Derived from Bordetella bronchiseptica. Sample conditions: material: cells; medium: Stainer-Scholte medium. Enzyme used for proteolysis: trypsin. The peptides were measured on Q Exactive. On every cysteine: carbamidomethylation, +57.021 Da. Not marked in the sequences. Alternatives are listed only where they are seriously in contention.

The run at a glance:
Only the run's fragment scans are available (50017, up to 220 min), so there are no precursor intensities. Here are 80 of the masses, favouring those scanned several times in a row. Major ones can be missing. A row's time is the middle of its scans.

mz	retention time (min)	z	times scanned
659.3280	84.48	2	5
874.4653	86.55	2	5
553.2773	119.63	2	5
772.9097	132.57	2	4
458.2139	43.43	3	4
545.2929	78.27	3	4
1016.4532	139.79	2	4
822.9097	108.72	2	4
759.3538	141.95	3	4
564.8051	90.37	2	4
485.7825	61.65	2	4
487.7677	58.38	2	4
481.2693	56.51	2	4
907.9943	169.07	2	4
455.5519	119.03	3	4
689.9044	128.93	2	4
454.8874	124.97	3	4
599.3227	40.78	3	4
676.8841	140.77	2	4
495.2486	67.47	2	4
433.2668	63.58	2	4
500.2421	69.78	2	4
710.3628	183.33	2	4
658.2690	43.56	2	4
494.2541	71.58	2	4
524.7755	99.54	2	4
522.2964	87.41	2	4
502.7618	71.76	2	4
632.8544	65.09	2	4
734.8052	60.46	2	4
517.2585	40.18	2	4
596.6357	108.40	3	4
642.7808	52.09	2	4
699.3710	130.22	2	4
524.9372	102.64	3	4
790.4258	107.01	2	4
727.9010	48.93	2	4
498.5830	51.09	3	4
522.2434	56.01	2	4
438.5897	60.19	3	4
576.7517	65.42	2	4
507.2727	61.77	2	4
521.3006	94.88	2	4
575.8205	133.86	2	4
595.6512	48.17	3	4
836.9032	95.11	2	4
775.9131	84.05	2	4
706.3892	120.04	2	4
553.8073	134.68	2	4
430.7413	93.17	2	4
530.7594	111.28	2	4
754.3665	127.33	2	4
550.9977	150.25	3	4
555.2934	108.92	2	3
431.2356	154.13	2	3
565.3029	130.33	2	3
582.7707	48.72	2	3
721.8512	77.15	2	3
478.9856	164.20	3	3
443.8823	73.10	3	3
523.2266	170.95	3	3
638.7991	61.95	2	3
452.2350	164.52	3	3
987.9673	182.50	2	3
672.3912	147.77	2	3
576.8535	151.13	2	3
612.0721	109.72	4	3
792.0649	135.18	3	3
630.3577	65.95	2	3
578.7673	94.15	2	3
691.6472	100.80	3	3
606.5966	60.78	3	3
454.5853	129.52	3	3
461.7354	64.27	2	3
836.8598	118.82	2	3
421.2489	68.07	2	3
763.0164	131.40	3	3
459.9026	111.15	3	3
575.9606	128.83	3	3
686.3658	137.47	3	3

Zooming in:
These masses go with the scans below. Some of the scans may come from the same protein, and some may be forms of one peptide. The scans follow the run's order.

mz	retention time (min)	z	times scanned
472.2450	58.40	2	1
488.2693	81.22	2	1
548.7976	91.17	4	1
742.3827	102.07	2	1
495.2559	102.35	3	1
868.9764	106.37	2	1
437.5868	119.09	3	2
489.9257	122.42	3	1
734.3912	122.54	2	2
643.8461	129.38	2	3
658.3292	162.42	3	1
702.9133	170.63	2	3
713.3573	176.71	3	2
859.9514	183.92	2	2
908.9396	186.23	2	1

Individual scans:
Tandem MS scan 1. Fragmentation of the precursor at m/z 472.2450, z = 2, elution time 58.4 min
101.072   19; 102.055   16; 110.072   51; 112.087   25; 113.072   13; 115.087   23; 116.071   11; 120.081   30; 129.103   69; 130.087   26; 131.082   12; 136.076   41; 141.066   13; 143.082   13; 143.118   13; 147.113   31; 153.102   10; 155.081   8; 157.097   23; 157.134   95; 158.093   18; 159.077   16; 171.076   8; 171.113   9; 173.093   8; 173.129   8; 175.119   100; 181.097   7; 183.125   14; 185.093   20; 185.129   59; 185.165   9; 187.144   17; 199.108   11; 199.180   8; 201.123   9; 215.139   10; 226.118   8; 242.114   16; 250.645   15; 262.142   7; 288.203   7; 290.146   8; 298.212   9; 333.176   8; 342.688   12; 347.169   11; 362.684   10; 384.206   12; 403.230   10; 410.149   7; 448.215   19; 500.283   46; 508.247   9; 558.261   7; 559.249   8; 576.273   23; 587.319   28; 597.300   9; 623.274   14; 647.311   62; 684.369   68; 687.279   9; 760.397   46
Peptide: ASTPSPLDR
Confidence in the match: 99%
From: Phenylacetic acid degradation operon negative regulatory protein PaaX (paaX, A0ABR4RAY8)
Fragment assignments:
112.087  imm(R-NH3)
131.082  a2
141.066  b2-H2O
158.093  y1-NH3
159.077  b2
175.119  y1
242.114  b3-H2O
250.645  y4^2+
290.146  y2
342.688  y6^2+
384.206  y7-H2O^2+
403.230  y3
500.283  y4
587.319  y5
684.369  y6
Probably co-isolated: ALLAQTGDR/2 at m/z 472.76, with b2 185.129, b3 298.212, y3 347.169, y4 448.215, y5 576.273, y6 647.311, y7 760.397

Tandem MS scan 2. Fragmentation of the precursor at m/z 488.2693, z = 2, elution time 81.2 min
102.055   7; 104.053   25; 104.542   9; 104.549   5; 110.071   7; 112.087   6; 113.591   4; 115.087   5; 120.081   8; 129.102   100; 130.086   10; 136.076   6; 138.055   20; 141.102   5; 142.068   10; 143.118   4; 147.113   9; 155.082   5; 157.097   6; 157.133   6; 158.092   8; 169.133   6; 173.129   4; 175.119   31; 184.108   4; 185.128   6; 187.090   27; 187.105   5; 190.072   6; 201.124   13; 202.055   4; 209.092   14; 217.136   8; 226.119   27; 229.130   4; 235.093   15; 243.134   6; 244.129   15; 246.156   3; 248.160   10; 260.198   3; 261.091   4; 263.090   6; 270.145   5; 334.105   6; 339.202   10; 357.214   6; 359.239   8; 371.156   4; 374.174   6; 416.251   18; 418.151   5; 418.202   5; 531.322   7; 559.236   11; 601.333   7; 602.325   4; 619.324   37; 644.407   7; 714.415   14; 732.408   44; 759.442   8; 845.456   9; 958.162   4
Peptide: DKLMELAR
Confidence in the match: 99%
From: Transcriptional regulatory protein OmpR (ompR_1, A0ABR4RLF6)
Fragment assignments:
102.055  imm(E)
104.053  imm(M)
112.087  imm(R-NH3)
158.092  y1-NH3
175.119  y1
226.119  b2-H2O
229.130  y2-NH3
244.129  b2
246.156  y2
339.202  b3-H2O
357.214  b3
359.239  y3
374.174  LME internal
619.324  y5
732.408  y6

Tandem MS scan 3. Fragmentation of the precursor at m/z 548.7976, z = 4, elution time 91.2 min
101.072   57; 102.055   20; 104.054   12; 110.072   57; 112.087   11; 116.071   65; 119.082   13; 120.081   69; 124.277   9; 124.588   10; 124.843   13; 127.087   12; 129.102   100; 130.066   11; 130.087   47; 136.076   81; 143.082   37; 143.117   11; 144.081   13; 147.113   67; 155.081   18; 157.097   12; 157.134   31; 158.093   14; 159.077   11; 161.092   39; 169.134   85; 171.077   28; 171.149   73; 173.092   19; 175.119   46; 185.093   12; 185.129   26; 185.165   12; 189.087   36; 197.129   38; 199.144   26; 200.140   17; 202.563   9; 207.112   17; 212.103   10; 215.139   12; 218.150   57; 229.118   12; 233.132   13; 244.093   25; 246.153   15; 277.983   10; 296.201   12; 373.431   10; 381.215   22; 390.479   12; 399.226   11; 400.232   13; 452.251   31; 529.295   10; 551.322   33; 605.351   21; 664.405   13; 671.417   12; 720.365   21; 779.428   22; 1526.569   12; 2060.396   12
Peptide: unidentified

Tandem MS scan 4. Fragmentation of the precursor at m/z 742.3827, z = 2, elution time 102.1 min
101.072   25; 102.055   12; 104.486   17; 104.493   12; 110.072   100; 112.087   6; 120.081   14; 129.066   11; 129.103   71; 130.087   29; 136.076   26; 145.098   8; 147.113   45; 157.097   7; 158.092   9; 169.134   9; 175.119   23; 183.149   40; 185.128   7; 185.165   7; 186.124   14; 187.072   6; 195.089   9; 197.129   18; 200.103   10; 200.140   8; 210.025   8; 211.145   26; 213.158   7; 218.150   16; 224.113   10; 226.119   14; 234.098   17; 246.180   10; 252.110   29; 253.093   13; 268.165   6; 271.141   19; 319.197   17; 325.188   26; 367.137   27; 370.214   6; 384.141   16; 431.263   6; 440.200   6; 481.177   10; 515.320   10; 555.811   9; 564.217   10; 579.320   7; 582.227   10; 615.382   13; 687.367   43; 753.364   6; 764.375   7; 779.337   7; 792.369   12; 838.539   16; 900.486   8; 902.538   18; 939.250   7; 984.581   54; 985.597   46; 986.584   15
Peptide: GGHDNTPIIM[+15.9949]LTAK
Confidence in the match: 99%
From: Transcriptional regulatory protein OmpR (ompR_1, A0ABR4RLF6)
Fragment assignments:
110.072  imm(H)
129.103  y1-H2O
130.087  y1-NH3
147.113  y1
200.140  y2-H2O
218.150  y2
224.113  a3
234.098  b3-H2O
252.110  b3
319.197  y3
367.137  b4
481.177  b5
515.320  y5-CH4SO
564.217  b6-H2O
579.320  y5
582.227  b6
764.375  a8
792.369  b8
838.539  y8-CH4SO
902.538  y8

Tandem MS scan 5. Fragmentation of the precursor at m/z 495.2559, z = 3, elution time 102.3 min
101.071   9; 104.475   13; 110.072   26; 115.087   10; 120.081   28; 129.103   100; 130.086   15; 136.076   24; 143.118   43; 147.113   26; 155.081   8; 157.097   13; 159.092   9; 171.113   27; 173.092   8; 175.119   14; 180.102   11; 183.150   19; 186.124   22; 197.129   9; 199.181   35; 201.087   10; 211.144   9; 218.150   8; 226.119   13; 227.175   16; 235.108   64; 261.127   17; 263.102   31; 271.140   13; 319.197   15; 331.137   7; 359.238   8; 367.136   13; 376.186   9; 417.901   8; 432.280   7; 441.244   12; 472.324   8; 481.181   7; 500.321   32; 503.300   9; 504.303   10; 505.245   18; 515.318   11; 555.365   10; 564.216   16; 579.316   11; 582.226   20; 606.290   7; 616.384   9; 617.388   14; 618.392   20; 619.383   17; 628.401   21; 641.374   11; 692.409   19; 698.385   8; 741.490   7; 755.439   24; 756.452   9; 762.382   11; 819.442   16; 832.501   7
Same neutral mass as scan 4, in a different charge state and at about the same time. Shared peaks include that scan's b4, b5, b6, y1, y2, y3 and y5.
Peptide: GGHDNTPIIM[+15.9949]LTAK
Confidence in the match: 99%
From: Transcriptional regulatory protein OmpR (ompR_1, A0ABR4RLF6)
Fragment assignments:
110.072  imm(H)
129.103  y1-H2O
130.086  y1-NH3
147.113  y1
218.150  y2
319.197  y3
331.137  b7-H2O^2+
367.136  b4
432.280  y4
481.181  b5
515.318  y5-CH4SO
564.216  b6-H2O
579.316  y5
582.226  b6
628.401  y6-CH4SO
692.409  y6
741.490  y7-CH4SO

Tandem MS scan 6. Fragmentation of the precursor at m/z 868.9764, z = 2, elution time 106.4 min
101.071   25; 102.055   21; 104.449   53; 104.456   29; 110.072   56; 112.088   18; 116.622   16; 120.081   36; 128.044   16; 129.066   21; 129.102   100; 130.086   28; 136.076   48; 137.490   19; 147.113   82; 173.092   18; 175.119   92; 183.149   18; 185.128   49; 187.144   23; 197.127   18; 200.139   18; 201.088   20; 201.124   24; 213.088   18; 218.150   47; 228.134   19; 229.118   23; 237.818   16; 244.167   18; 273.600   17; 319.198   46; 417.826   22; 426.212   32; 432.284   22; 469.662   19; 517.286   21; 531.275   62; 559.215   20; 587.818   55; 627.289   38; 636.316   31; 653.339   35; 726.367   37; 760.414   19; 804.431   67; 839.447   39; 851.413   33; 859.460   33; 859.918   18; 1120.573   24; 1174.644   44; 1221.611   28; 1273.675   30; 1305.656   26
Relative to scan 4, this peptide measures about 253.19 Da heavier. The peaks in common include scan 4's y1, y2 and y3.
Peptide: LRGGHDNTPIIMLTAK
Confidence in the match: 99%
From: Transcriptional regulatory protein OmpR (ompR_1, A0ABR4RLF6)
Fragment assignments:
110.072  imm(H)
112.088  imm(R-NH3)
129.102  y1-H2O
130.086  y1-NH3
147.113  y1
200.139  y2-H2O
201.124  y2-NH3
218.150  y2
319.198  y3
426.212  b8^2+
432.284  y4
531.275  b10^2+
587.818  b11^2+
636.316  b6
653.339  b12^2+
760.414  b14^2+
851.413  b8
1174.644  b11
1305.656  b12

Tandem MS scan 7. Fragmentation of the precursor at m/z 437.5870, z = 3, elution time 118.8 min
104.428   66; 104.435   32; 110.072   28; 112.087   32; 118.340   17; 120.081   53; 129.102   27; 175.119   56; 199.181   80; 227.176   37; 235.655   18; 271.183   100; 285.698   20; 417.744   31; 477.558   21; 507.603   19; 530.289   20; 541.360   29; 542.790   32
Peptide: ILVVDDDPRLR
Confidence in the match: 90%
From: Transcriptional regulatory protein OmpR (ompR_1, A0ABR4RLF6)
Fragment assignments:
112.087  imm(R-NH3)
175.119  y1
199.181  a2
227.176  b2
271.183  y4^2+
541.360  y4
542.790  y9^2+

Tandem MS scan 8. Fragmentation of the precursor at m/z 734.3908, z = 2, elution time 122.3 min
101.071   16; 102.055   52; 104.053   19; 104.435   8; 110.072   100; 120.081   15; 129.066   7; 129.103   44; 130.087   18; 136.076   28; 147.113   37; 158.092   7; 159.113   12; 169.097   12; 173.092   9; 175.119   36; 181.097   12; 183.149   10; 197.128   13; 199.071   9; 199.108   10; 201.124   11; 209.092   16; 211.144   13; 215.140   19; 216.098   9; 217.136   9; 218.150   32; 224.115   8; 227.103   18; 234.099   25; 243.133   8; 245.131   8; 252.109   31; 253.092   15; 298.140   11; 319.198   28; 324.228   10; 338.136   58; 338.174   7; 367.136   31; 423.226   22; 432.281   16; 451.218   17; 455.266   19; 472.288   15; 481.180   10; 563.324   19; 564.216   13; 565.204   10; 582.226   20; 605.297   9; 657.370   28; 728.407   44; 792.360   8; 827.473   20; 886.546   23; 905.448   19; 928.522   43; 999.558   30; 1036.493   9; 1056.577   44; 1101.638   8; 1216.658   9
Relative to scan 5, this peptide measures about 15.98 Da lighter. Shared peaks include that scan's b4, b5, b6, y1, y2, y3 and y4. Shifted by that mass: that scan's y5 to 563.324.
Peptide: GGHDNTPIIMLTAK
Confidence in the match: 90%
From: Transcriptional regulatory protein OmpR (ompR_1, A0ABR4RLF6)
Fragment assignments:
104.053  imm(M)
110.072  imm(H)
129.103  y1-H2O
130.087  y1-NH3
147.113  y1
201.124  y2-NH3
218.150  y2
224.115  a3
234.099  b3-H2O
252.109  b3
319.198  y3
324.228  PII internal
367.136  b4
432.281  y4
455.266  PIIM internal
481.180  b5
563.324  y5
564.216  b6-H2O
565.204  b6-NH3
582.226  b6
792.360  b8
886.546  y8
905.448  b9
1036.493  b10
1101.638  y10
1216.658  y11
Probably co-isolated: EPELATVAGQPVTR/2 at m/z 734.39, with y1 175.119, b2 227.103, y4 472.288, y6 657.370, y7 728.407, y8 827.473, y9 928.522, y10 999.558

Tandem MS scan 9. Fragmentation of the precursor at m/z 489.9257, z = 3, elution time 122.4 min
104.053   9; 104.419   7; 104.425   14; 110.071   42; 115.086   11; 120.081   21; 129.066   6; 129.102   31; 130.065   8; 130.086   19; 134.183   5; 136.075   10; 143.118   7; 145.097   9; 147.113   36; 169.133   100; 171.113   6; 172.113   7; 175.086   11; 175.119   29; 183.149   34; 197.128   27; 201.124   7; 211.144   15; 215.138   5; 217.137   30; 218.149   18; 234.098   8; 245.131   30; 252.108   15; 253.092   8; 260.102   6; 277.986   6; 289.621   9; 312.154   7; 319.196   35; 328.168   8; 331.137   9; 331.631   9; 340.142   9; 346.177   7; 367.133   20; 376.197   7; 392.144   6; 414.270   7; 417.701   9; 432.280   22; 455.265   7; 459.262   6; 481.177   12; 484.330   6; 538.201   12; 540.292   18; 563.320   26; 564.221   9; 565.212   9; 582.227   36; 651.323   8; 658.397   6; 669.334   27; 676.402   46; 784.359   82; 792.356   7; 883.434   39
Same neutral mass as scan 8, at another charge and at about the same time. Shared peaks include scan 8's b5, b6, b8, y1, y2, y3, y4 and y5.
Peptide: GGHDNTPIIMLTAK
Confidence in the match: 99%
From: Transcriptional regulatory protein OmpR (ompR_1, A0ABR4RLF6)
Fragment assignments:
104.053  imm(M)
110.071  imm(H)
129.102  y1-H2O
130.086  y1-NH3
147.113  y1
201.124  y2-NH3
218.149  y2
234.098  b3-H2O
252.108  b3
319.196  y3
328.168  MLT-H2O internal
331.137  b7-H2O^2+
331.631  b7-NH3^2+
340.142  b7^2+
346.177  MLT internal
367.133  b4
414.270  y4-H2O
432.280  y4
455.265  PIIM internal
459.262  IMLT internal
481.177  b5
563.320  y5
582.227  b6
658.397  y6-H2O
676.402  y6
792.356  b8

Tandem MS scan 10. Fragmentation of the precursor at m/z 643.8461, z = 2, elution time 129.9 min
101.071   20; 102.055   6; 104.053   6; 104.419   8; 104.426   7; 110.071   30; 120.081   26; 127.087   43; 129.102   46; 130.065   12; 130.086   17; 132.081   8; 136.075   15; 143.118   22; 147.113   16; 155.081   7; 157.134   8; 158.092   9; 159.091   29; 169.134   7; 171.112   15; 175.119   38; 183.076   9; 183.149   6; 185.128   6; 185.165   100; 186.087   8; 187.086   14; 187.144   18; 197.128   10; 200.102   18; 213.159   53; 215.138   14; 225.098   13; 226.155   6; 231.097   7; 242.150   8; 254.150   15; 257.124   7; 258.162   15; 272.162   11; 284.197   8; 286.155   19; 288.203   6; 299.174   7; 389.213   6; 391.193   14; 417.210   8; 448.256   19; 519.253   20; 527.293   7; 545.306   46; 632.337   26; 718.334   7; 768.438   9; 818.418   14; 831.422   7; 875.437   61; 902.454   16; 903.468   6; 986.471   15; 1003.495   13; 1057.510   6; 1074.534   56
Peptide: LVAQGWLQSER
Confidence in the match: 99%
From: Phenylacetic acid degradation operon negative regulatory protein PaaX (paaX, A0ABR4RAY8)
Fragment assignments:
101.071  imm(Q)
102.055  imm(E)
143.118  VA-CO internal
158.092  y1-NH3
159.091  imm(W)
171.112  VA internal
175.119  y1
185.165  a2
186.087  QG internal
200.102  AQ internal
213.159  b2
242.150  LQ internal
257.124  AQG internal
284.197  b3
391.193  y3
519.253  y4
632.337  y5
768.438  b7
818.418  y6
875.437  y7
986.471  y8-NH3
1003.495  y8
1057.510  y9-NH3
1074.534  y9

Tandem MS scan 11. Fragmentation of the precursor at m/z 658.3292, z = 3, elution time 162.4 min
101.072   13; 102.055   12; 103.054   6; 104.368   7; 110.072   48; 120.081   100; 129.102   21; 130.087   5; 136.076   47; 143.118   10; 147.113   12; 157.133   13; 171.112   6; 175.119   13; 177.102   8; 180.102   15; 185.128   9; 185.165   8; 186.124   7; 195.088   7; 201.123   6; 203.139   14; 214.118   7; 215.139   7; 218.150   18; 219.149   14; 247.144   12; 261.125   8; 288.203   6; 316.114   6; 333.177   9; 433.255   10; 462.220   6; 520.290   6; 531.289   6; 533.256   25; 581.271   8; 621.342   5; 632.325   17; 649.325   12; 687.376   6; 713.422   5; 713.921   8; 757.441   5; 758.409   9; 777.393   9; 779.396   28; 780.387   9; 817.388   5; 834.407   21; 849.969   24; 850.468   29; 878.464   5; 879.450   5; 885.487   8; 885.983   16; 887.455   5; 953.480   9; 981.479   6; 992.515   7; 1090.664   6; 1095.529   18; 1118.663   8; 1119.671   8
Peptide: RYLSEQGFNVFVAEDAK
Confidence in the match: 99%
From: Transcriptional regulatory protein OmpR (ompR_1, A0ABR4RLF6)
Fragment assignments:
101.072  imm(Q)
102.055  imm(E)
120.081  imm(F)
129.102  y1-H2O
130.087  y1-NH3
136.076  imm(Y)
143.118  VA-CO internal
147.113  y1
171.112  VA internal
186.124  NV-CO internal
201.123  y2-NH3
214.118  NV internal
218.150  y2
219.149  VF-CO internal
247.144  VF internal
316.114  AED internal
333.177  y3
433.255  b3
462.220  y4
520.290  b4
533.256  y5
632.325  y6
649.325  b5
777.393  b6
779.396  y7
817.388  b7-NH3
834.407  b7
878.464  y8
953.480  a8
981.479  b8
992.515  y9
1095.529  b9

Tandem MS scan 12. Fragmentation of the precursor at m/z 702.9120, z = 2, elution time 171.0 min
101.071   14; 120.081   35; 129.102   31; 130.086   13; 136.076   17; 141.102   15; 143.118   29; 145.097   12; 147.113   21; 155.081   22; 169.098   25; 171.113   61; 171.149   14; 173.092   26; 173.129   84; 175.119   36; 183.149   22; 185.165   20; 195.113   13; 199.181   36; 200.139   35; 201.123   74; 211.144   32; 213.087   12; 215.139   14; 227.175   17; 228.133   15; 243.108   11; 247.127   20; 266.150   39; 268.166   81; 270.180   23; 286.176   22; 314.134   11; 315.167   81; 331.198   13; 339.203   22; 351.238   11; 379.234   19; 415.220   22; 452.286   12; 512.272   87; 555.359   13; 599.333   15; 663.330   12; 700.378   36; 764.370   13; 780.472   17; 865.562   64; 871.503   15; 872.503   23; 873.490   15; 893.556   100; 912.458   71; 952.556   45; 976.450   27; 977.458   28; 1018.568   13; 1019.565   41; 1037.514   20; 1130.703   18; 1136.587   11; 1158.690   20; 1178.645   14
Peptide: unidentified

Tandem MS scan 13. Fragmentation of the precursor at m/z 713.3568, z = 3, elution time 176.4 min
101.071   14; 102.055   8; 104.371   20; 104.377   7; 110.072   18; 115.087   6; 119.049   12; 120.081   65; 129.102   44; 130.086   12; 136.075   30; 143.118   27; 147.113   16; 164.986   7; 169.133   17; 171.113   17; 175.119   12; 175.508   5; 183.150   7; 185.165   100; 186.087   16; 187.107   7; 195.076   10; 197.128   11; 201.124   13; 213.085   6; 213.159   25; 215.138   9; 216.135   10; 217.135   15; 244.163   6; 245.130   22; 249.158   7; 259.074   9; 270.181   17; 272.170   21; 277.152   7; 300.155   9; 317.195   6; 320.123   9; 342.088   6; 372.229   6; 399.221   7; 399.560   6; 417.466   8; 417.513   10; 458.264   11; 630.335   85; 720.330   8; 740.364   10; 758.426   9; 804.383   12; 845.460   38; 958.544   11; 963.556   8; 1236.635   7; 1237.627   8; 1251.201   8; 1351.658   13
Peptide: IVGLEM[+15.9949]GADDYLSKPFNPR
Confidence in the match: 99%
From: Transcriptional regulatory protein OmpR (ompR_1, A0ABR4RLF6)
Fragment assignments:
102.055  imm(E)
120.081  imm(F)
136.075  imm(Y)
143.118  GL-CO internal
171.113  GL internal
175.119  y1
185.165  a2
201.124  LS internal
213.159  b2
216.135  SK internal
217.135  PF-CO internal
245.130  PF internal
249.158  YL-CO internal
270.181  b3
272.170  y2
277.152  YL internal
300.155  GLE internal
399.221  VGLE internal
630.335  y5
740.364  y13^2+
758.426  y6
845.460  y7
958.544  y8
1236.635  y10
1237.627  y10 M+1
1351.658  y11

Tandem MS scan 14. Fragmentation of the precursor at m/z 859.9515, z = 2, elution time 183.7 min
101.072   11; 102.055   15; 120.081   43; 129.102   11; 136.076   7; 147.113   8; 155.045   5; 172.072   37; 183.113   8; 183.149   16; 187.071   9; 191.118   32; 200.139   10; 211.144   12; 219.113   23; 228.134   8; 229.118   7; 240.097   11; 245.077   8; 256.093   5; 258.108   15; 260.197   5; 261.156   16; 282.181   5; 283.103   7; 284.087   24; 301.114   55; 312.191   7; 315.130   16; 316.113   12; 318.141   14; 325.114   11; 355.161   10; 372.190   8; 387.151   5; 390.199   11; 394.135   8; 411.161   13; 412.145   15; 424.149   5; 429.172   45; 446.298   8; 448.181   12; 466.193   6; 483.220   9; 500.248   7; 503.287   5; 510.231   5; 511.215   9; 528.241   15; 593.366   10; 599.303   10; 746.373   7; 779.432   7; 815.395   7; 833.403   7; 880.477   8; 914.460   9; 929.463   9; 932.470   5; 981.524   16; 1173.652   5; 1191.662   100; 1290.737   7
Peptide: NGEQVPITTGEFSVLK
Confidence in the match: 99%
From: Transcriptional regulatory protein OmpR (ompR_1, A0ABR4RLF6)
Fragment assignments:
101.072  imm(Q)
102.055  imm(E)
120.081  imm(F)
129.102  y1-H2O
147.113  y1
155.045  b2-NH3
172.072  b2
183.149  PI-CO internal
187.071  GE internal
200.139  QV-CO internal
211.144  PI internal
228.134  QV internal
240.097  EQ-H2O internal
258.108  EQ internal
260.197  y2
283.103  b3-H2O
284.087  b3-NH3
301.114  b3
312.191  PIT internal
315.130  GEQ internal
411.161  b4-H2O
412.145  b4-NH3
429.172  b4
446.298  y4
500.248  a5
510.231  b5-H2O
511.215  b5-NH3
528.241  b5
593.366  y5
599.303  PITTGE internal
779.432  y7
880.477  y8
981.524  y9
1173.652  y11-H2O
1191.662  y11
1290.737  y12

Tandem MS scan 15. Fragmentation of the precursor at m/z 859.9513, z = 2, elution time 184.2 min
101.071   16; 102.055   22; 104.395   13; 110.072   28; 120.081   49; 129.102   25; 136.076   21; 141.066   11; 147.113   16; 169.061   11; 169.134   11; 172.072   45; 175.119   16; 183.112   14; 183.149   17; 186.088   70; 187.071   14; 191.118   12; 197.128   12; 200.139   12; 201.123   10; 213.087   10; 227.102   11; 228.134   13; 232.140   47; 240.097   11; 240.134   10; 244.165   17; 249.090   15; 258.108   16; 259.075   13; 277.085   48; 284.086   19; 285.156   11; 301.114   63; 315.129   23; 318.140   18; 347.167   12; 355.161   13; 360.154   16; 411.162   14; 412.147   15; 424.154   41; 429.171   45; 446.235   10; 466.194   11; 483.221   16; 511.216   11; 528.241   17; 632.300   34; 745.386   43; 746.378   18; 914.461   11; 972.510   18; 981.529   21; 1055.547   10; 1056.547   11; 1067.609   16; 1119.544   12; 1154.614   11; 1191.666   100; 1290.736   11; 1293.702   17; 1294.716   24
Same precursor as scan 14. Shared peaks include scan 14's b2, b3, b4, b5, y1, y9, y11 and y12.
Peptide: NGEQVPITTGEFSVLK
Confidence in the match: 90%
From: Transcriptional regulatory protein OmpR (ompR_1, A0ABR4RLF6)
Fragment assignments:
101.071  imm(Q)
102.055  imm(E)
120.081  imm(F)
129.102  y1-H2O
147.113  y1
172.072  b2
284.086  b3-NH3
301.114  b3
315.129  GEQ internal
411.162  b4-H2O
412.147  b4-NH3
429.171  b4
511.216  b5-NH3
528.241  b5
981.529  y9
1191.666  y11
1290.736  y12

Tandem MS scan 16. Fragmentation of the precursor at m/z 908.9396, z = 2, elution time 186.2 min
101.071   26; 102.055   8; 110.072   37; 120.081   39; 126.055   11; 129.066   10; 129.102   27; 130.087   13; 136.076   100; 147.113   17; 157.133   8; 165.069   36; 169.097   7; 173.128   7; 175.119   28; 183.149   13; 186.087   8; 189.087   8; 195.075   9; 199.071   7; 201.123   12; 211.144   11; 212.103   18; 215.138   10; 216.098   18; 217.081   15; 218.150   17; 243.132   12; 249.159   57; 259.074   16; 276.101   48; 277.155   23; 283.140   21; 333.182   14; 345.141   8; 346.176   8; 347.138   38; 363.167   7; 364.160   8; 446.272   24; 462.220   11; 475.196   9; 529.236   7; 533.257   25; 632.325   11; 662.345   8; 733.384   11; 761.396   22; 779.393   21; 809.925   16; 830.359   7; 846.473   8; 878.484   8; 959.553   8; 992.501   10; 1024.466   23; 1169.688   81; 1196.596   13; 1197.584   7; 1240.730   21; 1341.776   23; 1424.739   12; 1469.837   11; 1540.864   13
Relative to scan 11, the neutral mass is about 156.10 Da lighter. The peaks in common include scan 11's y1, y2, y4, y5, y6, y7 and y9. Shifted by that mass: scan 11's b3 to 277.155 (b2 here).
Peptide: YLSEQGFNVFVAEDAK
Confidence in the match: 99%
From: Transcriptional regulatory protein OmpR (ompR_1, A0ABR4RLF6)
Fragment assignments:
101.071  imm(Q)
102.055  imm(E)
120.081  imm(F)
129.102  y1-H2O
130.087  y1-NH3
136.076  imm(Y)
147.113  y1
201.123  y2-NH3
218.150  y2
249.159  a2
277.155  b2
345.141  SEQ internal
346.176  b3-H2O
462.220  y4
533.257  y5
632.325  y6
779.393  y7
992.501  y9
1196.596  y11

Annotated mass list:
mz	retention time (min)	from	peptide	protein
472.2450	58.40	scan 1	ASTPSPLDR	paaX
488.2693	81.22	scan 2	DKLMELAR	Transcriptional regulatory protein OmpR (A0ABR4RLF6)
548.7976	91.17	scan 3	unlabelled	-
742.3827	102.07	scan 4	GGHDNTPIIM[+15.9949]LTAK	Transcriptional regulatory protein OmpR (A0ABR4RLF6)
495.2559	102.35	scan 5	GGHDNTPIIM[+15.9949]LTAK	Transcriptional regulatory protein OmpR (A0ABR4RLF6)
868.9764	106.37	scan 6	LRGGHDNTPIIMLTAK	Transcriptional regulatory protein OmpR (A0ABR4RLF6)
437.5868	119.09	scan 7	ILVVDDDPRLR	Transcriptional regulatory protein OmpR (A0ABR4RLF6)
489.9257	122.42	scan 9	GGHDNTPIIMLTAK	Transcriptional regulatory protein OmpR (A0ABR4RLF6)
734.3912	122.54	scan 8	GGHDNTPIIMLTAK	Transcriptional regulatory protein OmpR (A0ABR4RLF6)
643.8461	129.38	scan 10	LVAQGWLQSER	paaX
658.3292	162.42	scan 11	RYLSEQGFNVFVAEDAK	Transcriptional regulatory protein OmpR (A0ABR4RLF6)
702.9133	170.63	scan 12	unlabelled	-
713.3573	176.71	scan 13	IVGLEM[+15.9949]GADDYLSKPFNPR	Transcriptional regulatory protein OmpR (A0ABR4RLF6)
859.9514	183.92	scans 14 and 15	NGEQVPITTGEFSVLK	Transcriptional regulatory protein OmpR (A0ABR4RLF6)
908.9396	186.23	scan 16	YLSEQGFNVFVAEDAK	Transcriptional regulatory protein OmpR (A0ABR4RLF6)

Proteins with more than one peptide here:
- Scans 1 and 10: 2 peptides of Phenylacetic acid degradation operon negative regulatory protein PaaX (paaX, A0ABR4RAY8). These scans cover residues 2-10 and 68-78 of its 309 residues.
- Scans 2, 4, 5, 6, 7, 8, 9, 11, 13, 14, 15 and 16: 8 peptides of Transcriptional regulatory protein OmpR (ompR_1, A0ABR4RLF6). These scans cover residues 12-22, 27-43, 75-90, 97-115, 161-176 and 189-196 of its 244 residues.